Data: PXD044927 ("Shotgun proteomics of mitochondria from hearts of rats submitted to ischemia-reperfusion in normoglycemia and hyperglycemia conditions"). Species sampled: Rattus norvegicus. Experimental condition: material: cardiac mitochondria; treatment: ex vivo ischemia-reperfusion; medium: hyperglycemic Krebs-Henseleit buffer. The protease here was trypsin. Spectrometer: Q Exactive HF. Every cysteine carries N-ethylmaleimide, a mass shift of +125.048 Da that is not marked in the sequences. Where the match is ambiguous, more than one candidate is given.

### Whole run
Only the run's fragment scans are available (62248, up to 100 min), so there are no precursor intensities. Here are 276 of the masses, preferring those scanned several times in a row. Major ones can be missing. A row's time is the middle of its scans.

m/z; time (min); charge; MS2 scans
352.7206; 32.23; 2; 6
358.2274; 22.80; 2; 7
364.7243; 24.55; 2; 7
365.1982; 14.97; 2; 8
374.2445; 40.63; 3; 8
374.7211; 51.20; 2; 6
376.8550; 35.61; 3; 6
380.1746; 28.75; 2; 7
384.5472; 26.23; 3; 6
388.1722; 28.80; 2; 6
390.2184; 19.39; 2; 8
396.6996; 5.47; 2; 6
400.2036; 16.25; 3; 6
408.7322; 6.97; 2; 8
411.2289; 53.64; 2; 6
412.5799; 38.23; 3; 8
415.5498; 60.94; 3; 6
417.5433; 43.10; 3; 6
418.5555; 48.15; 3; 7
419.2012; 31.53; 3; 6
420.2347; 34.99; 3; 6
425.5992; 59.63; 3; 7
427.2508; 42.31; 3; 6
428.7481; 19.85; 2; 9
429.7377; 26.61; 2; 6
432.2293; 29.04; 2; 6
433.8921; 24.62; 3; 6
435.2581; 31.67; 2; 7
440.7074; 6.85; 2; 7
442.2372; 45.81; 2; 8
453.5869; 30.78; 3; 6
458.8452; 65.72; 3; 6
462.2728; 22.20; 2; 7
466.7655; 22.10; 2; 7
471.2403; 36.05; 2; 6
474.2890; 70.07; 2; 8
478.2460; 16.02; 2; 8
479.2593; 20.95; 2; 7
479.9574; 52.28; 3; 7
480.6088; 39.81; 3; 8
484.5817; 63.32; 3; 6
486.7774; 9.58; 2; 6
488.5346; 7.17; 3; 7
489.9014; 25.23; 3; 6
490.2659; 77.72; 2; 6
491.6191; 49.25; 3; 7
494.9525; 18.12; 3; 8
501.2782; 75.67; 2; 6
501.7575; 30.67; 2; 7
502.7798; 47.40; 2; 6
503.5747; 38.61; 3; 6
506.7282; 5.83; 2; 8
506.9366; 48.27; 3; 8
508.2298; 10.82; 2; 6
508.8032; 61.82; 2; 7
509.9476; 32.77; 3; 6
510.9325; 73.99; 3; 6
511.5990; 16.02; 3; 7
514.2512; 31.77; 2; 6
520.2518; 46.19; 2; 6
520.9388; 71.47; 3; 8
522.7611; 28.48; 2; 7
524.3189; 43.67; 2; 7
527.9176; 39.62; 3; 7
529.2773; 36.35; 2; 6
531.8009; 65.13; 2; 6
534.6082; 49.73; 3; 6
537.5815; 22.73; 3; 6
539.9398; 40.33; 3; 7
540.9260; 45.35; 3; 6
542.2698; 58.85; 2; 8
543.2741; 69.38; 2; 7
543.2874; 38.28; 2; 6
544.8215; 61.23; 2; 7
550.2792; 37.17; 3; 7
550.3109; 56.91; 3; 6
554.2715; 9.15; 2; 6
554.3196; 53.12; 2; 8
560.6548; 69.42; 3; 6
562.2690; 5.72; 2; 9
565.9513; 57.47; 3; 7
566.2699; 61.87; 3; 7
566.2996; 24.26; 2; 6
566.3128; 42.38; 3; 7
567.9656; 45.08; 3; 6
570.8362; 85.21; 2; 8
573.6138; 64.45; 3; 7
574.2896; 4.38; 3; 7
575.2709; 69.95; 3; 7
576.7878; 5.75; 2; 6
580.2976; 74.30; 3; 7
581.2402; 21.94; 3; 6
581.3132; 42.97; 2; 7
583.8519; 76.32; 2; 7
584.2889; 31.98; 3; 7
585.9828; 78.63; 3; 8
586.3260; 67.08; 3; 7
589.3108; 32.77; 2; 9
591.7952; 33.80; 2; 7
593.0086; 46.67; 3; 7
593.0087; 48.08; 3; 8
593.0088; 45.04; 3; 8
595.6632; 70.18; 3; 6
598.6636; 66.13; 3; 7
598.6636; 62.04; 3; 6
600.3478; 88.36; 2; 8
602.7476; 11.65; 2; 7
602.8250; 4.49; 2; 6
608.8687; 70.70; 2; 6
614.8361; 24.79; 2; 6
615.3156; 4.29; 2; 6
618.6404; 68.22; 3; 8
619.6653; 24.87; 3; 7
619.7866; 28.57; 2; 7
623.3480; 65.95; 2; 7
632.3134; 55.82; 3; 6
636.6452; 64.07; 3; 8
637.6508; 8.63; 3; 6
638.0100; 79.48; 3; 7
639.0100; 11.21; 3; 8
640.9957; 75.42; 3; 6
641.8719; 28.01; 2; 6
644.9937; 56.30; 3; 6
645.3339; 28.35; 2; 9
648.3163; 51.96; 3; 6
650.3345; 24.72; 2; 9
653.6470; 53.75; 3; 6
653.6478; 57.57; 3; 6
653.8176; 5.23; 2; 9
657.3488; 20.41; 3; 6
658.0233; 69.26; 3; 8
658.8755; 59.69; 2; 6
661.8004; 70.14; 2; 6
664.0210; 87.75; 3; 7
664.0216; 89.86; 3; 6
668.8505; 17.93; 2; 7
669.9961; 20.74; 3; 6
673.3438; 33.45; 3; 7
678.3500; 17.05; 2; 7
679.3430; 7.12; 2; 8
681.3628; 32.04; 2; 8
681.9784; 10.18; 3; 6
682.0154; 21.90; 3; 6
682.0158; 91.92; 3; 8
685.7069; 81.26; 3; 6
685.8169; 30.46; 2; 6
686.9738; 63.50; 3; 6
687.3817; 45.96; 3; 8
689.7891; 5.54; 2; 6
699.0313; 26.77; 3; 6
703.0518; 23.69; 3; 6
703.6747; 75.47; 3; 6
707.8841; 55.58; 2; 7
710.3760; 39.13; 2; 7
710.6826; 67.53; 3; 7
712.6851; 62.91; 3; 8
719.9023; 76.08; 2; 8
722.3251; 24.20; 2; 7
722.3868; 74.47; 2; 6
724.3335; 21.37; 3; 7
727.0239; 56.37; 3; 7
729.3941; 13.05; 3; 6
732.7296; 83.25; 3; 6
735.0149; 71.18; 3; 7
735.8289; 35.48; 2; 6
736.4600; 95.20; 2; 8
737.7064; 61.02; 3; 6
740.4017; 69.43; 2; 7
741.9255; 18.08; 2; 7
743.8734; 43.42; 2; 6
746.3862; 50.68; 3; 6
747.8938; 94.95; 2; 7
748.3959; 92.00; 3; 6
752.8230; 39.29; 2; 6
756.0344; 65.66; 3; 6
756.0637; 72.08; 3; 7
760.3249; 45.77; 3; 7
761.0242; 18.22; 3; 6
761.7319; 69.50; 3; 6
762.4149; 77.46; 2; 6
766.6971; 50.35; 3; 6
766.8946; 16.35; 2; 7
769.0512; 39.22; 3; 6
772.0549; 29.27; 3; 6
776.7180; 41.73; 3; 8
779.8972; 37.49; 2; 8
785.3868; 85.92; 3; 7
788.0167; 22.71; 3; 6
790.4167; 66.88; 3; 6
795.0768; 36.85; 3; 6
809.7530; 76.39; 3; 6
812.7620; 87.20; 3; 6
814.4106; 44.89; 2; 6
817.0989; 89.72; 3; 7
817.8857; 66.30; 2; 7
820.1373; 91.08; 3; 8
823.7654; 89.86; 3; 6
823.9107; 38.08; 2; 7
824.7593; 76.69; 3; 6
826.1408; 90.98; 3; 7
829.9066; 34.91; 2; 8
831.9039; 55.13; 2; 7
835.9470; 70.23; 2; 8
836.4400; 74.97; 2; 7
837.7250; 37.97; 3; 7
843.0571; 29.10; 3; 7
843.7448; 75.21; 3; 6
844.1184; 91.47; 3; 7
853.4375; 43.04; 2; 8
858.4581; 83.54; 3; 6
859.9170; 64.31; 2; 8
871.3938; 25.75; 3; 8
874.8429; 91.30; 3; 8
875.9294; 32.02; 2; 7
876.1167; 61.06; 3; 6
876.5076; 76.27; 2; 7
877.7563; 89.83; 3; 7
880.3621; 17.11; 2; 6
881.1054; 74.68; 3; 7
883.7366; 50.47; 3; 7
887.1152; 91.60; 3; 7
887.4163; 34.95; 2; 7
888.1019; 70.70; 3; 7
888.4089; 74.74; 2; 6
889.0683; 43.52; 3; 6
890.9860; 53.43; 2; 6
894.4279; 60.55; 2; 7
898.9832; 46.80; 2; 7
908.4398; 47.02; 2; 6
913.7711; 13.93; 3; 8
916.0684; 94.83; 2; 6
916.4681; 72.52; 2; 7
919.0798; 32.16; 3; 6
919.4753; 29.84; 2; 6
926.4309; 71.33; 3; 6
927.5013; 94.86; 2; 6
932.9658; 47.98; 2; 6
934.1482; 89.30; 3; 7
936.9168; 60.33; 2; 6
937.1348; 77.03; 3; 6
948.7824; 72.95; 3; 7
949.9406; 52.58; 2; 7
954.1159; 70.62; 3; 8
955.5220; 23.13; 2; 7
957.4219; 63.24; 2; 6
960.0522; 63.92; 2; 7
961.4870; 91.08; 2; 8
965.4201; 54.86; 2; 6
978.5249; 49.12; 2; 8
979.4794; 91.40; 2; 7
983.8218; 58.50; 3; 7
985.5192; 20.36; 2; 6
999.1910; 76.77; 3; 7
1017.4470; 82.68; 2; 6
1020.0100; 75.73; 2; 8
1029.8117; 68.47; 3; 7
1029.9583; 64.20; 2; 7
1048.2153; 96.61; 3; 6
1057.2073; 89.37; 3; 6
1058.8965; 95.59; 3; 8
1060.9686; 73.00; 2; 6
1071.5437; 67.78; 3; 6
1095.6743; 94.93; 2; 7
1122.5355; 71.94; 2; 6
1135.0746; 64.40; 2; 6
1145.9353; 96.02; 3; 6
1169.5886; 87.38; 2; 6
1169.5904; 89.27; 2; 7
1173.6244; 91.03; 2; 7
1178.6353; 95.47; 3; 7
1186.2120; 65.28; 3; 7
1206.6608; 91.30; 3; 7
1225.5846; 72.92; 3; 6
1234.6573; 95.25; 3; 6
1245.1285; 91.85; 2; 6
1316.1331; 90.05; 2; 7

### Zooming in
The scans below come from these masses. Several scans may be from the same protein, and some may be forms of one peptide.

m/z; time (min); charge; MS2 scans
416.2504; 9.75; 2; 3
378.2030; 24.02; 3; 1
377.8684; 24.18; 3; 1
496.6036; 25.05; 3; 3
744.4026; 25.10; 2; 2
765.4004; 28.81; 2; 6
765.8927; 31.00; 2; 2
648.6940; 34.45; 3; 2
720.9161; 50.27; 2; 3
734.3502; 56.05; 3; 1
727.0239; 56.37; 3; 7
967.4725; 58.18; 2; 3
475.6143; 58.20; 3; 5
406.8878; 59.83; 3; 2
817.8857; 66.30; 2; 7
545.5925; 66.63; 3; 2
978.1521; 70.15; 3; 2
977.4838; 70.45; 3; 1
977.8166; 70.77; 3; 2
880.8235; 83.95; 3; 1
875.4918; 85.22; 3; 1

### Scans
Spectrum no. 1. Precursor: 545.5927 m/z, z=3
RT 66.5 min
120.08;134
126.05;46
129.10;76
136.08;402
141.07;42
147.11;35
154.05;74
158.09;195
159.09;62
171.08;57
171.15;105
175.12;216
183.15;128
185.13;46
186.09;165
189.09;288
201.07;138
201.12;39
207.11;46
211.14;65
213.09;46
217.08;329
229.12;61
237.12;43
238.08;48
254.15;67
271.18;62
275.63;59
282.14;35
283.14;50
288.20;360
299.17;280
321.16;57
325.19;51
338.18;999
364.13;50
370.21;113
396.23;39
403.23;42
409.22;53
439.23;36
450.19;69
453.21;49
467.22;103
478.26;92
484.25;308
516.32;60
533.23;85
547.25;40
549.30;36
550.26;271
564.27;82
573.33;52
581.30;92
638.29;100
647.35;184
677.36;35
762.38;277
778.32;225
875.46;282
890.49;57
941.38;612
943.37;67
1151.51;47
Shortlist:
#1 NALANPLYCPDYR (confidence 0.99)
Labelled peaks:
338.18	y2+
941.38	y6+
136.08	Y immonium
484.25	b5+
299.17	b3+
550.26	y4+
778.32	y5+
175.12	y1+
158.09	a2+
186.09	b2+
183.15	internal-PL-CO
370.21	b4+
467.22	b5-NH3+
581.30	b6+
533.23	y4-NH3+
564.27	b6-NH3+
211.14	internal-PL
271.18	a3+
275.63	y4++
321.16	y2-NH3+
325.19	internal-NPL
283.14	internal-ANP
453.21	y3+
1151.51	y8+
185.13	internal-AL
213.09	internal-PD
396.23	internal-LANP
282.14	b3-NH3+
677.36	b7-NH3+

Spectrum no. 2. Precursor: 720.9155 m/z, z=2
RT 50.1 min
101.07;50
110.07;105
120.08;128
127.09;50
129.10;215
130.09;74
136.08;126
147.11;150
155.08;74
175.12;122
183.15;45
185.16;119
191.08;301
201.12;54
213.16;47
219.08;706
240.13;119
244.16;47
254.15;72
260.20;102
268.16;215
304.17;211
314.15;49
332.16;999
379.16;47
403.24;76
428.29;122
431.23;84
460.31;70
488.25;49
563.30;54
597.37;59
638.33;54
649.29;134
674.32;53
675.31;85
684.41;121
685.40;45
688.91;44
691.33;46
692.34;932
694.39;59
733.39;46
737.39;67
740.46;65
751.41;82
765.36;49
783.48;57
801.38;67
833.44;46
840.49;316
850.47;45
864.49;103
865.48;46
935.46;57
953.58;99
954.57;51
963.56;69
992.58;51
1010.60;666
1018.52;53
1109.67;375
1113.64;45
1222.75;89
Shortlist:
#1 M[Oxidation]ALVGLGVSHSILK (confidence 0.99)
Labelled peaks:
332.16	b3+
219.08	b2+
1010.60	y10+
1109.67	y11+
840.49	y8+
191.08	a2+
129.10	y1-H2O+
268.16	b3-CH4SO+
304.17	a3+
147.11	y1+
684.41	y6+
185.16	internal-LV-CO
110.07	H immonium
260.20	y2+
953.58	y9+
1222.75	y12+
431.23	b4+
403.24	a4+
155.08	b2-CH4SO+
130.09	y1-NH3+
460.31	y4+
597.37	y5+
783.48	y7+
201.12	internal-SI
992.58	y10-H2O+
314.15	b3-H2O+
488.25	b5+
213.16	internal-LV

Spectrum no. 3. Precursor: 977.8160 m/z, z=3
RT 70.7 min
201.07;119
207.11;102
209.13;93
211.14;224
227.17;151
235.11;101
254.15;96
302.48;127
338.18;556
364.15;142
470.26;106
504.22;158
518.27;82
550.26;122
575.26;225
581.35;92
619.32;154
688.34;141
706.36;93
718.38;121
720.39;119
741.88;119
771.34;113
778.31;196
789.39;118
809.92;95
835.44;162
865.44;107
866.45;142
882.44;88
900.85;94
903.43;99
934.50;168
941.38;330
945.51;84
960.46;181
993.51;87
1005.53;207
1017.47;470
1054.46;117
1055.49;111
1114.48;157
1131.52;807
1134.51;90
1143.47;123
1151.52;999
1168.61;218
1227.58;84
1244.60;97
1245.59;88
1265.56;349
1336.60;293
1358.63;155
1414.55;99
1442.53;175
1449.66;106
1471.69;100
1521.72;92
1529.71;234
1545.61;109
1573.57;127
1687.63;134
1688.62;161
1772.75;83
Compared with scan 1, this peptide measures about 1296.67 Da heavier. Shared peaks include that scan's y2+, y4+, y5+, y6+ and y8+.
Shortlist:
#1 IIENLHDVAYKN[Deamidated]ALANPLYCPDYR (confidence 0.75)
Labelled peaks:
1151.52	y8+
338.18	y2+
1265.56	y9+
941.38	y6+
1336.60	y10+
211.14	internal-PL
1168.61	b10+
1005.53	b9+
778.31	y5+
934.50	b8+
835.44	b7+
227.17	b2+
550.26	y4+
741.88	b13++
720.39	b6+
1054.46	y7+
470.26	b4+
1449.66	y11+
207.11	internal-AY-CO
235.11	internal-AY
706.36	b12++
1134.51	y8-NH3+

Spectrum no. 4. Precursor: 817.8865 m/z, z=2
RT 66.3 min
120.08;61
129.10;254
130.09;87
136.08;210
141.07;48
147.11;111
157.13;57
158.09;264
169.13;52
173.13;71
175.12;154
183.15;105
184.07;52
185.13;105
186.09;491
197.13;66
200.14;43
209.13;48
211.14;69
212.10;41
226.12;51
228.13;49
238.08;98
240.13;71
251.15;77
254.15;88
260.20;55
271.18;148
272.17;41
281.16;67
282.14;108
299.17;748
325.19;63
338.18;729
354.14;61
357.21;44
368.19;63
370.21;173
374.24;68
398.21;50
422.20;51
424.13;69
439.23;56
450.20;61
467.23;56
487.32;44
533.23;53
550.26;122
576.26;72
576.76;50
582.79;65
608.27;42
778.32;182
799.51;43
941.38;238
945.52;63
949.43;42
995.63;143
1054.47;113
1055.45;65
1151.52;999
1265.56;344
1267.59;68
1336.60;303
Same neutral mass as scan 1, at another charge and at about the same time. Recurring here: scan 1's b3+, b4+, y1+, y2+, y4+, y5+, y6+ and y8+.
Shortlist:
#1 NALANPLYCPDYR (confidence 0.99)
Labelled peaks:
1151.52	y8+
299.17	b3+
338.18	y2+
186.09	b2+
1265.56	y9+
1336.60	y10+
158.09	a2+
941.38	y6+
136.08	Y immonium
778.32	y5+
370.21	b4+
175.12	y1+
271.18	a3+
550.26	y4+
1054.47	y7+
282.14	b3-NH3+
183.15	internal-PL-CO
185.13	internal-AL
576.26	y8++
211.14	internal-PL
281.16	b3-H2O+
325.19	internal-NPL
157.13	internal-AL-CO
467.23	b5-NH3+
533.23	y4-NH3+
212.10	internal-NP

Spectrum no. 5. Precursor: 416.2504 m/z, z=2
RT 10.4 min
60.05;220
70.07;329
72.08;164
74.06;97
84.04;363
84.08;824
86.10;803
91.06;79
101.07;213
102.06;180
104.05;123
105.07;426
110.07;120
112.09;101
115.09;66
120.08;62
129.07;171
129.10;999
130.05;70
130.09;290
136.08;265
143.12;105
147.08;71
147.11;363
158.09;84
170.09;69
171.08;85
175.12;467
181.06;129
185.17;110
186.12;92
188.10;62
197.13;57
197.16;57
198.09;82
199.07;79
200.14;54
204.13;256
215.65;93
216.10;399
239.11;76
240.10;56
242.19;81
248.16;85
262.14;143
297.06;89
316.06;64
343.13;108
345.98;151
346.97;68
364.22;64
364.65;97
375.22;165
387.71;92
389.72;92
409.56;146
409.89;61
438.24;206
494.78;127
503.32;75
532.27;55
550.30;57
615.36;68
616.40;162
Shortlist:
#1 SQLKIDK (confidence 0.99)
Labelled peaks:
129.10	y1-H2O+
84.08	K-NH3 immonium
86.10	L/I immonium
216.10	b2+
147.11	y1+
84.04	Q-NH3 immonium
130.09	y1-NH3+
60.05	a1+
101.07	Q immonium
375.22	y3+
616.40	y5+
262.14	y2+
198.09	b2-H2O+
199.07	b2-NH3+
503.32	y4+
364.22	y6-NH3++
188.10	a2+

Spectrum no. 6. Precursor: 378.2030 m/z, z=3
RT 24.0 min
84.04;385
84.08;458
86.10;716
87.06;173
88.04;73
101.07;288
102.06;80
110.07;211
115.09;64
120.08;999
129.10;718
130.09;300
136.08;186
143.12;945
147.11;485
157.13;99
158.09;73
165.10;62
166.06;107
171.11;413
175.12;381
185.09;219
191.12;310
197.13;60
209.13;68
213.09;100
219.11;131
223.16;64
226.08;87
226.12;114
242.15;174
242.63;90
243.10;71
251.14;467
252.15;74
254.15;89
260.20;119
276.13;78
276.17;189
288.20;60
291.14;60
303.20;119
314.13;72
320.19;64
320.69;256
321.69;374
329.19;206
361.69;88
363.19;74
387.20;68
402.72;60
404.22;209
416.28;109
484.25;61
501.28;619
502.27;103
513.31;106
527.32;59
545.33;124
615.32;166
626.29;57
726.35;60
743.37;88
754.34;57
Shortlist:
#1 AVAFQNPQTR via the M+1 peak (confidence 0.99)
Labelled peaks:
120.08	F immonium
143.12	a2+
501.28	y4+
251.14	y4++
171.11	b2+
84.04	Q-NH3 immonium
175.12	y1+
101.07	Q immonium
404.22	y3+
276.17	y2+
242.15	b3+
87.06	N immonium
615.32	y5+
242.63	y4-NH3++
743.37	y6+
363.19	y6-H2O++
158.09	y1-NH3+
387.20	y3-NH3+
484.25	y4-NH3+
726.35	y6-NH3+

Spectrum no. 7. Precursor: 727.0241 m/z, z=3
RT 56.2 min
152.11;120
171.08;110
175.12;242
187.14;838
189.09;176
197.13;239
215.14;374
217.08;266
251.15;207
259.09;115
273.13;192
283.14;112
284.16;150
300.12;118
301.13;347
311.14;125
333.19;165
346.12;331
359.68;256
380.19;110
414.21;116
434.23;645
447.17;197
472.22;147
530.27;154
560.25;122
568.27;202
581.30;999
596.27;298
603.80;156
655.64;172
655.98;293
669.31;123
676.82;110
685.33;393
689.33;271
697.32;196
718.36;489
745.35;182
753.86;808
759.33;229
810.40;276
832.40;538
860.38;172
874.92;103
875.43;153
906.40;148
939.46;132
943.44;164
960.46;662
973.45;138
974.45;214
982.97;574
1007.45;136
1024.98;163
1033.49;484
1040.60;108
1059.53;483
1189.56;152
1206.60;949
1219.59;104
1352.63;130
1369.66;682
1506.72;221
Shortlist:
#1 ITSEELHYFVQNHFTSAR (confidence 0.99)
Labelled peaks:
581.30	y5+
1206.60	y10+
187.14	a2+
753.86	y12++
1369.66	y11+
960.46	y8+
434.23	y4+
982.97	y16++
832.40	y7+
718.36	y6+
1033.49	y17++
1059.53	y9+
685.33	y11++
215.14	b2+
301.13	internal-HY
346.12	internal-SEE
655.98	y16+++ isotope
810.40	b7+
689.33	y17+++
217.08	internal-SE
359.68	y6++
175.12	y1+
197.13	b2-H2O+
1506.72	y12+
974.45	y16-NH3++
251.15	internal-LH
447.17	internal-TSEE
273.13	internal-HY-CO
745.35	y12-NH3++
189.09	internal-TS
655.64	y16+++
333.19	y3+
943.44	y8-NH3+
1024.98	y17-NH3++
603.80	y10++
530.27	y9++
875.43	y14++ isotope
284.16	b3-H2O+
472.22	y8-NH3++
939.46	y15++
1352.63	y11-NH3+
311.14	internal-YF
560.25	b5+
414.21	internal-LHY
259.09	internal-EE
283.14	internal-YF-CO
171.08	internal-TS-H2O
676.82	y11-NH3++
380.19	internal-ELH
1219.59	b10+
874.92	y14++

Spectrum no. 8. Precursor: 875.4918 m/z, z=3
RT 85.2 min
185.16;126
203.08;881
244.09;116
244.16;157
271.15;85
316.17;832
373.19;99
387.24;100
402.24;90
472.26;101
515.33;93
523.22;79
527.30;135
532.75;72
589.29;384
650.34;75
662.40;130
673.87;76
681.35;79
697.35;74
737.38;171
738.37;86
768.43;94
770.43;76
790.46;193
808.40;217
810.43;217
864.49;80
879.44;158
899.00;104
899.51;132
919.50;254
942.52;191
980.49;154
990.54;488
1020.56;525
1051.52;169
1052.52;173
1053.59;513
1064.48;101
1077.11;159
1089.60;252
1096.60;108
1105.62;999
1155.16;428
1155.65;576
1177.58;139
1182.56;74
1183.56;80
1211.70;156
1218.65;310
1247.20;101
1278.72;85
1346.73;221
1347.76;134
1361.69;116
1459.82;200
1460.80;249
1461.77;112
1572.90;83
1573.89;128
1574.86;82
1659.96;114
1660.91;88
Shortlist:
#1 MALVGLGVSHSILKEVAEQFLNIR (confidence 0.99)
Labelled peaks:
1105.62	y20++
203.08	b2+
316.17	b3+
1020.56	y18++
990.54	y8+
1155.16	y21++
1218.65	y10+
919.50	y7+
1089.60	y9+
1346.73	y11+
1459.82	y12+
790.46	y6+
942.52	y16++
1077.11	y19++
1211.70	y22++
662.40	y5+
1659.96	y14+
1096.60	y20-H2O++
899.00	y15++
472.26	b5+
1247.20	y23++
768.43	b15++
515.33	y4+
402.24	y3+
1278.72	b13+
1572.90	y13+
770.43	y21+++
673.87	y11++

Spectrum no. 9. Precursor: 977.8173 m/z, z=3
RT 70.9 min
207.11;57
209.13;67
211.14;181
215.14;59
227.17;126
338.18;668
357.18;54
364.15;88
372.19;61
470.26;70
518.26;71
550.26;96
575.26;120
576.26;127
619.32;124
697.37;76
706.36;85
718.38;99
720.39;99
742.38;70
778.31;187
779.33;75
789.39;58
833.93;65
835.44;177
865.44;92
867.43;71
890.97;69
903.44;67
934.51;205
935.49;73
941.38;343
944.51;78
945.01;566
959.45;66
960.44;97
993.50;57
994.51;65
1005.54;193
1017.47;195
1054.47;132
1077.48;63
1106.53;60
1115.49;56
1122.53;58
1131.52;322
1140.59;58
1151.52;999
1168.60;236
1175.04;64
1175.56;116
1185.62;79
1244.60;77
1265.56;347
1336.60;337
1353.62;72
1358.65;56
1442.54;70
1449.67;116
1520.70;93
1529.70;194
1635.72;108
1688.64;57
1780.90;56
Compared with scan 4, this peptide measures about 1296.67 Da heavier. Shared peaks include that scan's y4+, y5+, y6+, y7+, y8+, y8++, y9+ and y10+.
Shortlist:
#1 IIENLHDVAYKN[Deamidated]ALANPLYCPDYR (confidence 0.98)
Labelled peaks:
1151.52	y8+
338.18	y2+
1265.56	y9+
941.38	y6+
1336.60	y10+
1168.60	b10+
934.51	b8+
1005.54	b9+
778.31	y5+
211.14	internal-PL
835.44	b7+
1054.47	y7+
576.26	y8++
227.17	b2+
1449.67	y11+
1635.72	y13+
720.39	b6+
550.26	y4+
1520.70	y12+
706.36	b12++
697.37	b12-H2O++
470.26	b4+
890.97	b16++
833.93	b15++
1175.04	y19++
1106.53	y18++
1780.90	b16+
357.18	internal-IEN

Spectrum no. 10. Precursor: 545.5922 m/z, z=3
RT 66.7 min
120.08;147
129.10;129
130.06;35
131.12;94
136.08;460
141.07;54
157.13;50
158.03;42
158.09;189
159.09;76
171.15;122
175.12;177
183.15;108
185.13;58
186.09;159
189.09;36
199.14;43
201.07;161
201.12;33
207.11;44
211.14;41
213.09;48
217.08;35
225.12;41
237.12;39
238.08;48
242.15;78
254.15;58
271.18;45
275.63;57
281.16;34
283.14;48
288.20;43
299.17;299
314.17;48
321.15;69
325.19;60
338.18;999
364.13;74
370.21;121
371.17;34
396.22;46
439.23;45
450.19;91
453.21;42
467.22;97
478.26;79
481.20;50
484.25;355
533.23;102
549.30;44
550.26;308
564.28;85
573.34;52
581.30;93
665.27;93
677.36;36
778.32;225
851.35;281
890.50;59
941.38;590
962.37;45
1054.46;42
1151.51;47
The same precursor as scan 1 and at about the same time. Shared peaks include scan 1's y1+, y2+, y3+, y4+, y4++, y5+, y6+ and y8+.
Shortlist:
#1 NALANPLYCPDYR (confidence 0.99)
Labelled peaks:
338.18	y2+
941.38	y6+
136.08	Y immonium
484.25	b5+
550.26	y4+
299.17	b3+
778.32	y5+
158.09	a2+
175.12	y1+
186.09	b2+
370.21	b4+
183.15	internal-PL-CO
533.23	y4-NH3+
467.22	b5-NH3+
581.30	b6+
564.28	b6-NH3+
321.15	y2-NH3+
325.19	internal-NPL
185.13	internal-AL
275.63	y4++
157.13	internal-AL-CO
213.09	internal-PD
283.14	internal-ANP
1151.51	y8+
396.22	internal-LANP
271.18	a3+
1054.46	y7+
453.21	y3+
211.14	internal-PL
677.36	b7-NH3+
281.16	b3-H2O+

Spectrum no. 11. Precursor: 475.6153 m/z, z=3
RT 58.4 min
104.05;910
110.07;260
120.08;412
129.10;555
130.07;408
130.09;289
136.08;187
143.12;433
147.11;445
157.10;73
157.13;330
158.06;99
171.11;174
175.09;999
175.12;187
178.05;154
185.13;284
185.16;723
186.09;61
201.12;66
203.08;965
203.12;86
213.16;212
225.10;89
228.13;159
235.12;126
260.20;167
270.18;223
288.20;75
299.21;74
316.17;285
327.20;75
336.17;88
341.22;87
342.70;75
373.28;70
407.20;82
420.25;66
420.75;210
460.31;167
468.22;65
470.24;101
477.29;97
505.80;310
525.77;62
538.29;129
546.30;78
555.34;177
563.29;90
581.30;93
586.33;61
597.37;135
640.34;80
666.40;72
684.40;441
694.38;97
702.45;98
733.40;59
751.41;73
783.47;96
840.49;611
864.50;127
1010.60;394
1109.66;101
Relative to scan 2, this peptide measures about 15.99 Da lighter. Shared peaks include scan 2's y2+, y4+, y5+, y6+, y7+, y8+, y10+ and y11+. Shifted by that mass: that scan's b2+ to 203.08, b3+ to 316.17.
Shortlist:
#1 MALVGLGVSHSILK (confidence 0.99)
Labelled peaks:
175.09	a2+
203.08	b2+
104.05	M immonium
185.16	internal-LV-CO
840.49	y8+
129.10	y1-H2O+
147.11	y1+
684.40	y6+
143.12	internal-GL-CO
1010.60	y10+
157.13	internal-AL-CO
505.80	y10++
130.09	y1-NH3+
316.17	b3+
185.13	internal-AL
110.07	H immonium
270.18	internal-LVG
213.16	internal-LV
420.75	y8++
555.34	y11++
171.11	internal-GL
460.31	y4+
260.20	y2+
228.13	internal-GLG
597.37	y5+
1109.66	y11+
477.29	y9++
783.47	y7+
225.10	internal-SH
341.22	internal-ALVG
327.20	internal-VGLG
342.70	y6++
157.10	internal-VG
666.40	y6-H2O+
373.28	y3+
201.12	internal-SI

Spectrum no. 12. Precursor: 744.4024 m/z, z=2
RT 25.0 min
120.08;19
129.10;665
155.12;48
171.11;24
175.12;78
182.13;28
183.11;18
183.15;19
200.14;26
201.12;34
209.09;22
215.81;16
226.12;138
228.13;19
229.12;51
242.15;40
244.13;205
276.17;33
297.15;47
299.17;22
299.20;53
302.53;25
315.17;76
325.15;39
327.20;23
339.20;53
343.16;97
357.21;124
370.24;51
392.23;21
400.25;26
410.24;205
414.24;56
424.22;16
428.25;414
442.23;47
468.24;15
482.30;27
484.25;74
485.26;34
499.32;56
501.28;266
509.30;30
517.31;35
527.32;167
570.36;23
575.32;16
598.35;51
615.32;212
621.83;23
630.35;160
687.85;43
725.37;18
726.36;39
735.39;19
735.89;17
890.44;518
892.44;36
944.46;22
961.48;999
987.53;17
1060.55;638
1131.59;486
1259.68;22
Shortlist:
#1 IDKAVAFQNPQTR (confidence 0.99)
Labelled peaks:
961.48	y8+
1060.55	y9+
890.44	y7+
1131.59	y10+
428.25	b4+
501.28	y4+
615.32	y5+
244.13	internal-DK
410.24	b4-H2O+
527.32	b5+
630.35	y11++
226.12	internal-PQ
357.21	b3+
175.12	y1+
315.17	internal-DKA
484.25	y4-NH3+
339.20	b3-H2O+
370.24	internal-KAVA
598.35	b6+
229.12	b2+
687.85	y12++
242.15	internal-AVA
485.26	b9-H2O++
201.12	a2+
276.17	y2+
509.30	b5-H2O+
400.25	a4+
200.14	internal-KA
171.11	internal-AV
621.83	y11-NH3++
570.36	a6+
944.46	y8-NH3+
1259.68	y11+
735.39	parent-H2O++
120.08	F immonium
725.37	y6-H2O+
987.53	b9+
735.89	parent-NH3++

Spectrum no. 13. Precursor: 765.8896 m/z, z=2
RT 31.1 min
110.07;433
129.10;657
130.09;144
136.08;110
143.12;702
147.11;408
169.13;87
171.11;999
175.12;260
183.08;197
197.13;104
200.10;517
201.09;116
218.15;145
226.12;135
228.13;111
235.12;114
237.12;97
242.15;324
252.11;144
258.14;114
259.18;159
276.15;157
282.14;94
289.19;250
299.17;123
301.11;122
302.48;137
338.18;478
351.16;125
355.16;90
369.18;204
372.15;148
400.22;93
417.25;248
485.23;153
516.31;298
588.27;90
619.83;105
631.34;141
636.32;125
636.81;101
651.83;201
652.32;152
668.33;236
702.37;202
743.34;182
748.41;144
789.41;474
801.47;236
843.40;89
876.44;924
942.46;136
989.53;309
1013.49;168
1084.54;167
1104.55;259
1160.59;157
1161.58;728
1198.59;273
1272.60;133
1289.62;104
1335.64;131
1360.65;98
Shortlist:
#1 AVAQGN[Deamidated]LSSADVQAAK (confidence 0.99)
Labelled peaks:
171.11	b2+
876.44	y9+
1161.58	y12+
143.12	a2+
129.10	y1-H2O+
200.10	internal-AQ
789.41	y8+
147.11	y1+
242.15	b3+
989.53	y10+
516.31	y5+
1104.55	y11+
289.19	y3+
417.25	y4+
702.37	y7+
372.15	internal-AQGN[Deamidated]
218.15	y2+
130.09	y1-NH3+
631.34	y6+
1272.60	y13-NH3+
636.32	y13-H2O++
299.17	internal-VAQ
301.11	internal-QGN[Deamidated]
228.13	internal-VQ
1289.62	y13+
636.81	y13-NH3++
1360.65	y14+
400.22	y4-NH3+

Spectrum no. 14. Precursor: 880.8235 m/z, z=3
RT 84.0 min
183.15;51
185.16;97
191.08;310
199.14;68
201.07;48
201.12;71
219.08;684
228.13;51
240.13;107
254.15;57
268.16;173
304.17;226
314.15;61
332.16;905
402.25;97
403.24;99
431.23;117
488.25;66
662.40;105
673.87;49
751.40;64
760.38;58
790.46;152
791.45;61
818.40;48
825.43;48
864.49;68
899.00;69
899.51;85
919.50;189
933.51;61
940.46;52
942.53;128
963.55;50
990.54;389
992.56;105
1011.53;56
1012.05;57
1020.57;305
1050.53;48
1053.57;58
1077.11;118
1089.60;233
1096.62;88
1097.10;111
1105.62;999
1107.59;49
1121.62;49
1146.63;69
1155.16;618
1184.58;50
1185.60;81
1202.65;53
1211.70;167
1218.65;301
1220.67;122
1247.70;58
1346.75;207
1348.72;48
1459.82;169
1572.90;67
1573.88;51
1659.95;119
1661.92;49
Compared with scan 8, this peptide measures about 16.00 Da heavier. The peaks in common include scan 8's y14+, y15++, y16++, y18++, y19++, y20++, y21++ and y22++. Moved by the same mass: scan 8's b2+ to 219.08, b3+ to 332.16, b5+ to 488.25.
Shortlist:
#1 M[Oxidation]ALVGLGVSHSILKEVAEQFLNIR (confidence 0.99)
Labelled peaks:
1105.62	y20++
332.16	b3+
219.08	b2+
1155.16	y21++
990.54	y8+
191.08	a2+
1020.57	y18++
1218.65	y10+
1089.60	y9+
304.17	a3+
1346.75	y11+
919.50	y7+
268.16	b3-CH4SO+
1459.82	y12+
1211.70	y22++
790.46	y6+
942.53	y16++
1659.95	y14+
1077.11	y19++
431.23	b4+
1097.10	y20-NH3++
662.40	y5+
403.24	a4+
402.25	y3+
1096.62	y20-H2O++
899.51	y15++ isotope
201.12	internal-SI
899.00	y15++
1146.63	y21-NH3++
1572.90	y13+
488.25	b5+
314.15	b3-H2O+
933.51	y16-H2O++
1012.05	y18-NH3++
228.13	internal-LN
673.87	y11++
201.07	b2-H2O+
1050.53	b11-H2O+

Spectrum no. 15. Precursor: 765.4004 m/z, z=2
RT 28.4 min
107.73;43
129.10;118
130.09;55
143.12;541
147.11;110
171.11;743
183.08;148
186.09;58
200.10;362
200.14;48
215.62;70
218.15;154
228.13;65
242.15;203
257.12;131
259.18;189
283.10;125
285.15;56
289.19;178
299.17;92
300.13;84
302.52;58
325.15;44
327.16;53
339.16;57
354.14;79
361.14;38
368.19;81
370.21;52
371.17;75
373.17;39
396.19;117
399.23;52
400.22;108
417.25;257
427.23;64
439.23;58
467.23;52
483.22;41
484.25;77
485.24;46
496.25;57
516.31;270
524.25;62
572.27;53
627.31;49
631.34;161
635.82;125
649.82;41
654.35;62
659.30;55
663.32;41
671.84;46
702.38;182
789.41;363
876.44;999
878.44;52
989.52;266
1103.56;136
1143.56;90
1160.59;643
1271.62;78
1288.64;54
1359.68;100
Against scan 13, the neutral mass is about 0.98 Da lighter. Shared peaks include that scan's y3+, y4+, y5+, y6+, y7+, y8+, y9+ and y10+. Shifted by that mass: that scan's y11+ to 1103.56, y12+ to 1160.59, y13+ to 1288.64, y14+ to 1359.68.
Shortlist:
#1 AVAQGNLSSADVQAAK (confidence 0.99)
Labelled peaks:
876.44	y9+
171.11	b2+
1160.59	y12+
143.12	a2+
789.41	y8+
200.10	internal-AQ
516.31	y5+
989.52	y10+
417.25	y4+
242.15	b3+
702.38	y7+
289.19	y3+
631.34	y6+
218.15	y2+
1103.56	y11+
257.12	internal-AQG
635.82	y13-H2O++
129.10	y1-H2O+
147.11	y1+
400.22	y4-NH3+
1359.68	y14+
299.17	internal-VAQ
1143.56	y12-NH3+
300.13	internal-QGN
1271.62	y13-NH3+
371.17	internal-AQGN
228.13	internal-NL
427.23	b5+
524.25	b6-NH3+
654.35	b7+
186.09	internal-QG
285.15	internal-GNL
130.09	y1-NH3+
1288.64	y13+
370.21	b4+
399.23	y4-H2O+
200.14	y2-H2O+
671.84	y14-NH3++
373.17	internal-SADV
361.14	internal-SSAD

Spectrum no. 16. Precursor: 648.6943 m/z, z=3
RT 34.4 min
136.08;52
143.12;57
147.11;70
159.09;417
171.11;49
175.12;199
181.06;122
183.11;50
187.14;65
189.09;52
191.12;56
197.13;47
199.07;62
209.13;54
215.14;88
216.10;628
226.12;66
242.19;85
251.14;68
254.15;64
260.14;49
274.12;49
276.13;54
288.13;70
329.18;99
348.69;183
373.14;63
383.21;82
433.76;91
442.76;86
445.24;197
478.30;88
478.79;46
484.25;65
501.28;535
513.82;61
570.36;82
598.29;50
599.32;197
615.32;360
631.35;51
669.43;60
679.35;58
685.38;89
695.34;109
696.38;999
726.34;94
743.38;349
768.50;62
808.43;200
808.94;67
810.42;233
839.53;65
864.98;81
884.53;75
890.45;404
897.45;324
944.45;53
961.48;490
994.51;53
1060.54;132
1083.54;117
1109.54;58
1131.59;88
Against scan 12, this peptide measures about 456.27 Da heavier. The peaks in common include that scan's y1+, y4+, y5+, y7+, y8+, y9+ and y10+. Shifted by that mass: that scan's b2+ to 685.38 (b6+ here), b4+ to 884.53 (b8+ here).
Shortlist:
#1 SQLKIDKAVAFQNPQTR (confidence 0.99)
Labelled peaks:
216.10	b2+
501.28	y4+
961.48	y8+
890.45	y7+
615.32	y5+
743.38	y6+
175.12	y1+
1060.54	y9+
329.18	b3+
433.76	b8-H2O++
685.38	b6+
1131.59	y10+
442.76	b8++
242.19	internal-LK
570.36	b5+
864.98	y15++
884.53	b8+
251.14	y4++
226.12	internal-PQ
484.25	y4-NH3+
199.07	b2-NH3+
679.35	y12-NH3++
143.12	internal-AV-CO
276.13	internal-FQ
944.45	y8-NH3+
598.29	y5-NH3+
171.11	internal-AV
Probably co-isolated: ITWSNPPAQGAR (2+), giving b2+ 215.14, y6+ 599.32, y7+ 696.38, y8+ 810.42, y9+ 897.45, y10+ 1083.54

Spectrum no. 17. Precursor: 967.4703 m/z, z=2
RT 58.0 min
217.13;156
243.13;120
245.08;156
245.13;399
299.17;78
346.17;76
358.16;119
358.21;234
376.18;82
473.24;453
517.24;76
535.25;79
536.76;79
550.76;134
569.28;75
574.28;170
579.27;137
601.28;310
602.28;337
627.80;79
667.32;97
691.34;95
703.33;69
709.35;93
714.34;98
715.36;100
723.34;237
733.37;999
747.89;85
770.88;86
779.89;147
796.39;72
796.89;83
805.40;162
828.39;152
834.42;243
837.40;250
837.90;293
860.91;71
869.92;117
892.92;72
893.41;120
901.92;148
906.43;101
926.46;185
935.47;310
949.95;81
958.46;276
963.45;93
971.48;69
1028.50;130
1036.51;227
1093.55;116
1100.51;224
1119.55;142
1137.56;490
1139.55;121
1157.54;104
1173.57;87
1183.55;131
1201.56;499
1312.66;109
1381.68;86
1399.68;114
Shortlist:
#1 KSM[Oxidation]TASGNLGHTPFLDEL (confidence 0.99)
Labelled peaks:
733.37	y6+
1201.56	b12+
1137.56	b12-CH4SO+
473.24	internal-PFLD
245.13	internal-PF
602.28	internal-PFLDE
935.47	parent-CH4SO++
601.28	b12++
837.90	b16++ isotope
958.46	parent-H2O++
837.40	b16++
834.42	y7+
723.34	b14++
358.21	internal-PFL
1036.51	b11-CH4SO+
1100.51	b11+
217.13	internal-PF-CO
245.08	internal-DE
828.39	b16-H2O++
901.92	b17++
779.89	b15++
550.76	b11++
1183.55	b12-H2O+
1028.50	y9+
893.41	b17-NH3++
243.13	y2-H2O+
358.16	y3-H2O+
1399.68	y13+
1312.66	y12+
906.43	b9+
715.36	y6-H2O+
714.34	b14-H2O++
691.34	y13-H2O++
963.45	b10+
1173.57	a12+
770.88	b15-H2O++
1381.68	y13-H2O+
535.25	b5+
299.17	b3-CH4SO+
346.17	internal-TPF
517.24	b5-H2O+
892.92	b17-H2O++
971.48	y8+

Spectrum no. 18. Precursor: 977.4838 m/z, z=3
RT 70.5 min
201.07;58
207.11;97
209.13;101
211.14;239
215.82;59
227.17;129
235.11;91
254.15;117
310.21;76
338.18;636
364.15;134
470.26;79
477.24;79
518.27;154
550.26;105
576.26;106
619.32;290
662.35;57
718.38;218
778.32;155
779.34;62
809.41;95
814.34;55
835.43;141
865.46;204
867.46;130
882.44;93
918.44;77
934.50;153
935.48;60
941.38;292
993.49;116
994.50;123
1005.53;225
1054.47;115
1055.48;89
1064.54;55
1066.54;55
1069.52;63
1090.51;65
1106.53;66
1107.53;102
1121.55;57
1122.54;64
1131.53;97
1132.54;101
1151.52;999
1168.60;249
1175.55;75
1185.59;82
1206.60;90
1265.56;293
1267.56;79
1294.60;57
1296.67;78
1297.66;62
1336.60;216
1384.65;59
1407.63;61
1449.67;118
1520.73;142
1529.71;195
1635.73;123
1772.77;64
Relative to scan 9, the neutral mass is about 1.00 Da lighter. The peaks in common include scan 9's y6+, y7+, y8+, y8++, y9+, y10+, y11+ and y12+.
Shortlist:
#1 IIENLHDVAYKNALANPLYCPDYR (confidence 0.99)
Labelled peaks:
1151.52	y8+
338.18	y2+
1265.56	y9+
941.38	y6+
1168.60	b10+
211.14	internal-PL
1005.53	b9+
1336.60	y10+
778.32	y5+
934.50	b8+
1520.73	y12+
835.43	b7+
227.17	b2+
1449.67	y11+
1054.47	y7+
576.26	y8++
550.26	y4+
207.11	internal-AY-CO
235.11	internal-AY
470.26	b4+
814.34	internal-PLYCPD

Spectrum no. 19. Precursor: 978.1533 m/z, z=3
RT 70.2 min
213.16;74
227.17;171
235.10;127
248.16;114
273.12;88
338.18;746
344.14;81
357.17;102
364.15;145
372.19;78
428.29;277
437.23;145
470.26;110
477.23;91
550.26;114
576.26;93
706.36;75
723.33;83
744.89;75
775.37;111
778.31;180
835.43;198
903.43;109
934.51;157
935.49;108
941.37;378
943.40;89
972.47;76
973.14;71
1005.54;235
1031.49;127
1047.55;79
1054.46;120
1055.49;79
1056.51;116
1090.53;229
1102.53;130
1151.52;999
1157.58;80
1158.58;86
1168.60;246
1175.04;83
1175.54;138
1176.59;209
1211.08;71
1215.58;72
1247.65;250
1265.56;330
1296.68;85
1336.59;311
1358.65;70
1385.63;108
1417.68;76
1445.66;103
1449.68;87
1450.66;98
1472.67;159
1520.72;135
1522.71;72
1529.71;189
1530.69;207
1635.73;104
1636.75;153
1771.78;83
Shortlist:
#1 IIENLHDVAYKN[Deamidated]ALANPLYCPDYR via the M+1 peak (confidence 0.90)
Labelled peaks:
1151.52	y8+
338.18	y2+
941.37	y6+
1265.56	y9+
1336.59	y10+
1168.60	b10+
1005.54	b9+
835.43	b7+
778.31	y5+
227.17	b2+
934.51	b8+
1175.54	y19++ isotope
1520.72	y12+
235.10	internal-AY
1054.46	y7+
550.26	y4+
470.26	b4+
1635.73	y13+
357.17	internal-IEN
576.26	y8++
1449.68	y11+
1296.68	b11+
1175.04	y19++
706.36	b12++

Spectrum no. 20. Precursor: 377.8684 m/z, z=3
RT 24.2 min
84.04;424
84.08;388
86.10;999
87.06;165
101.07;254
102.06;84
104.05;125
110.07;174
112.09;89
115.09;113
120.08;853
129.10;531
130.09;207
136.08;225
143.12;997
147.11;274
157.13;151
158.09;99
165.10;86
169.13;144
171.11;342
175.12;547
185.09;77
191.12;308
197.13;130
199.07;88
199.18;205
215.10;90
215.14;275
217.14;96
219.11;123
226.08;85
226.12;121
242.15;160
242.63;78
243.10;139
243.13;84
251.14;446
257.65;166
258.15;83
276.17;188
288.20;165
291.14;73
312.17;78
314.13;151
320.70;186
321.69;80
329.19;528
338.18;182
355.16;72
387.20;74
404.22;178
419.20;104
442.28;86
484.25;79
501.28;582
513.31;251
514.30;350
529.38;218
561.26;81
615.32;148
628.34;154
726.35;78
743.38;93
Relative to scan 12, the neutral mass is about 356.21 Da lighter. Shared peaks include scan 12's y1+, y2+, y4+ and y5+. Shifted by that mass: scan 12's b5+ to 171.11 (b2+ here), b6+ to 242.15 (b3+ here).
Shortlist:
#1 AVAFQNPQTR (confidence 0.99)
Labelled peaks:
143.12	a2+
120.08	F immonium
501.28	y4+
175.12	y1+
251.14	y4++
84.04	Q-NH3 immonium
171.11	b2+
101.07	Q immonium
276.17	y2+
404.22	y3+
87.06	N immonium
242.15	b3+
615.32	y5+
158.09	y1-NH3+
743.38	y6+
112.09	R-NH3 immonium
484.25	y4-NH3+
242.63	y4-NH3++
726.35	y6-NH3+
387.20	y3-NH3+

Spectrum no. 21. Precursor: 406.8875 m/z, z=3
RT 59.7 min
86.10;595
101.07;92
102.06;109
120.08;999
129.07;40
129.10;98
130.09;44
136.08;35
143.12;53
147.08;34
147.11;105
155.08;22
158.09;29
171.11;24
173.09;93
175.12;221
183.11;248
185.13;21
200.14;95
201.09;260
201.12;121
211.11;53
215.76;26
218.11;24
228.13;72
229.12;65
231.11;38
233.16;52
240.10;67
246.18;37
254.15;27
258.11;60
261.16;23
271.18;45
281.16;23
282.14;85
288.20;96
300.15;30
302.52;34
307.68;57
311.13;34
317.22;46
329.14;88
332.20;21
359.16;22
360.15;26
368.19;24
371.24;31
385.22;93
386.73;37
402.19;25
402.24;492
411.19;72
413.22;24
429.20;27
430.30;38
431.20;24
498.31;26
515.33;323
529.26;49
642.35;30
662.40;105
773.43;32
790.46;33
Compared with scan 8, the neutral mass is about 1405.81 Da lighter. The peaks in common include scan 8's y3+, y4+, y5+ and y6+.
Shortlist:
#1 EVAEQFLNIR (confidence 0.99)
Labelled peaks:
120.08	F immonium
86.10	L/I immonium
402.24	y3+
515.33	y4+
201.09	internal-AE
175.12	y1+
201.12	a2+
102.06	a1+
662.40	y5+
288.20	y2+
200.14	internal-LN-CO
173.09	internal-AE-CO
385.22	y3-NH3+
101.07	Q immonium
329.14	internal-AEQ
282.14	b3-H2O+
228.13	internal-LN
411.19	b4-H2O+
240.10	internal-EQ-H2O
229.12	b2+
258.11	internal-EQ
143.12	internal-VA-CO
211.11	b2-H2O+
233.16	internal-FL-CO
271.18	y2-NH3+
311.13	internal-AEQ-H2O
790.46	y6+
773.43	y6-NH3+
300.15	b3+
158.09	y1-NH3+
429.20	b4+
498.31	y4-NH3+
171.11	internal-VA
261.16	internal-FL

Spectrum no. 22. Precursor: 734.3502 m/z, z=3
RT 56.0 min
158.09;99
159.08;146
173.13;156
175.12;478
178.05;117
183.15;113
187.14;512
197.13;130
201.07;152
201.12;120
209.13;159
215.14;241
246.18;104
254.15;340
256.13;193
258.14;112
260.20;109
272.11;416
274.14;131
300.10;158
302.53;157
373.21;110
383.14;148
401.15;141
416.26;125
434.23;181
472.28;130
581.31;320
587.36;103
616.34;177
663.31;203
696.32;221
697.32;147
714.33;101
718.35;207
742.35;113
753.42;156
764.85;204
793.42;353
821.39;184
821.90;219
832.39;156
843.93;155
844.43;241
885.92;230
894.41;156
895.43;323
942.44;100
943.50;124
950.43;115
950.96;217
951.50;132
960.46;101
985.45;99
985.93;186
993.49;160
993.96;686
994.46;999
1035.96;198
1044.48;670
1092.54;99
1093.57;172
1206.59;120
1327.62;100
Shortlist: none found

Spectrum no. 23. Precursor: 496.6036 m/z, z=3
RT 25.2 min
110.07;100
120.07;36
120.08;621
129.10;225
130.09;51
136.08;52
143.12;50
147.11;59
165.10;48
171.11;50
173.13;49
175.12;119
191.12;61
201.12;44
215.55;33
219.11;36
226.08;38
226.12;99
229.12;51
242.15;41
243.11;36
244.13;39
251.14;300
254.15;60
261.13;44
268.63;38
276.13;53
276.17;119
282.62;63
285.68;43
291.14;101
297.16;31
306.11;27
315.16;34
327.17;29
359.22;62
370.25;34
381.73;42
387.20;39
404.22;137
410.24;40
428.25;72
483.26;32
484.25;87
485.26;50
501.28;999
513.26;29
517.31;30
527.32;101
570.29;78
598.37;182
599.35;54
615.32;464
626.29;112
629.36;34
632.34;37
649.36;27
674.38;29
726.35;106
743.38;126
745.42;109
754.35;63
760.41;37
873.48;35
The same neutral mass as scan 12, at another charge and at about the same time. Shared peaks include that scan's b2+, b4+, b5+, y1+, y2+, y4+ and y5+.
Shortlist:
#1 IDKAVAFQNPQTR (confidence 0.99)
Labelled peaks:
501.28	y4+
120.08	F immonium
615.32	y5+
251.14	y4++
404.22	y3+
743.38	y6+
175.12	y1+
276.17	y2+
745.42	b7+
726.35	y6-NH3+
527.32	b5+
226.12	internal-PQ
484.25	y4-NH3+
428.25	b4+
191.12	internal-AF-CO
276.13	internal-FQ
229.12	b2+
171.11	internal-AV
485.26	b9-H2O++
143.12	internal-AV-CO
201.12	a2+
242.15	internal-AVA
410.24	b4-H2O+
387.20	y3-NH3+
244.13	internal-DK
243.11	internal-QN
219.11	internal-AF
873.48	b8+
370.25	internal-KAVA
315.16	internal-DKA
483.26	y4-H2O+
327.17	internal-PQT

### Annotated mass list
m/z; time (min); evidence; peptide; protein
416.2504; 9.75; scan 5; SQLKIDK; Uqcrc2
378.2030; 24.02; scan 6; AVAFQNPQTR via the M+1 peak; Uqcrc2
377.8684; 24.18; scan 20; AVAFQNPQTR; Uqcrc2
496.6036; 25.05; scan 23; IDKAVAFQNPQTR; Uqcrc2
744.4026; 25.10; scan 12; IDKAVAFQNPQTR; Uqcrc2
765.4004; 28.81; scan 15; AVAQGNLSSADVQAAK; Uqcrc2
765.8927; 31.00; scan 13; AVAQGN[Deamidated]LSSADVQAAK; Uqcrc2
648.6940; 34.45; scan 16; SQLKIDKAVAFQNPQTR; Uqcrc2
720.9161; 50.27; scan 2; M[Oxidation]ALVGLGVSHSILK; Uqcrc2
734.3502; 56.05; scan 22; not assigned; -
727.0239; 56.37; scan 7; ITSEELHYFVQNHFTSAR; Uqcrc2
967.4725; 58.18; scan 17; KSM[Oxidation]TASGNLGHTPFLDEL; Uqcrc2
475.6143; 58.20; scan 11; MALVGLGVSHSILK; Uqcrc2
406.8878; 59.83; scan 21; EVAEQFLNIR; Uqcrc2
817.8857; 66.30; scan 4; NALANPLYCPDYR; Uqcrc2
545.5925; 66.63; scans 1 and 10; NALANPLYCPDYR; Uqcrc2
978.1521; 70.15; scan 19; IIENLHDVAYKN[Deamidated]ALANPLYCPDYR via the M+1 peak; Uqcrc2
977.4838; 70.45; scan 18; IIENLHDVAYKNALANPLYCPDYR; Uqcrc2
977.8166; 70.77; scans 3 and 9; IIENLHDVAYKN[Deamidated]ALANPLYCPDYR; Uqcrc2
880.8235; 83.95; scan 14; M[Oxidation]ALVGLGVSHSILKEVAEQFLNIR; Uqcrc2
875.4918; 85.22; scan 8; MALVGLGVSHSILKEVAEQFLNIR; Uqcrc2

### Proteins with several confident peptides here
- Scans 1, 2, 4, 5, 6, 7, 8, 9, 10, 11, 12, 13, 14, 15, 16, 17, 18, 19, 20, 21 and 23: 12 peptides of Cytochrome b-c1 complex subunit 2, mitochondrial (Uqcrc2, P32551). These scans cover residues 155-195, 199-240, 359-374 and 435-452 of its 452 residues. Scan 3 may belong here too.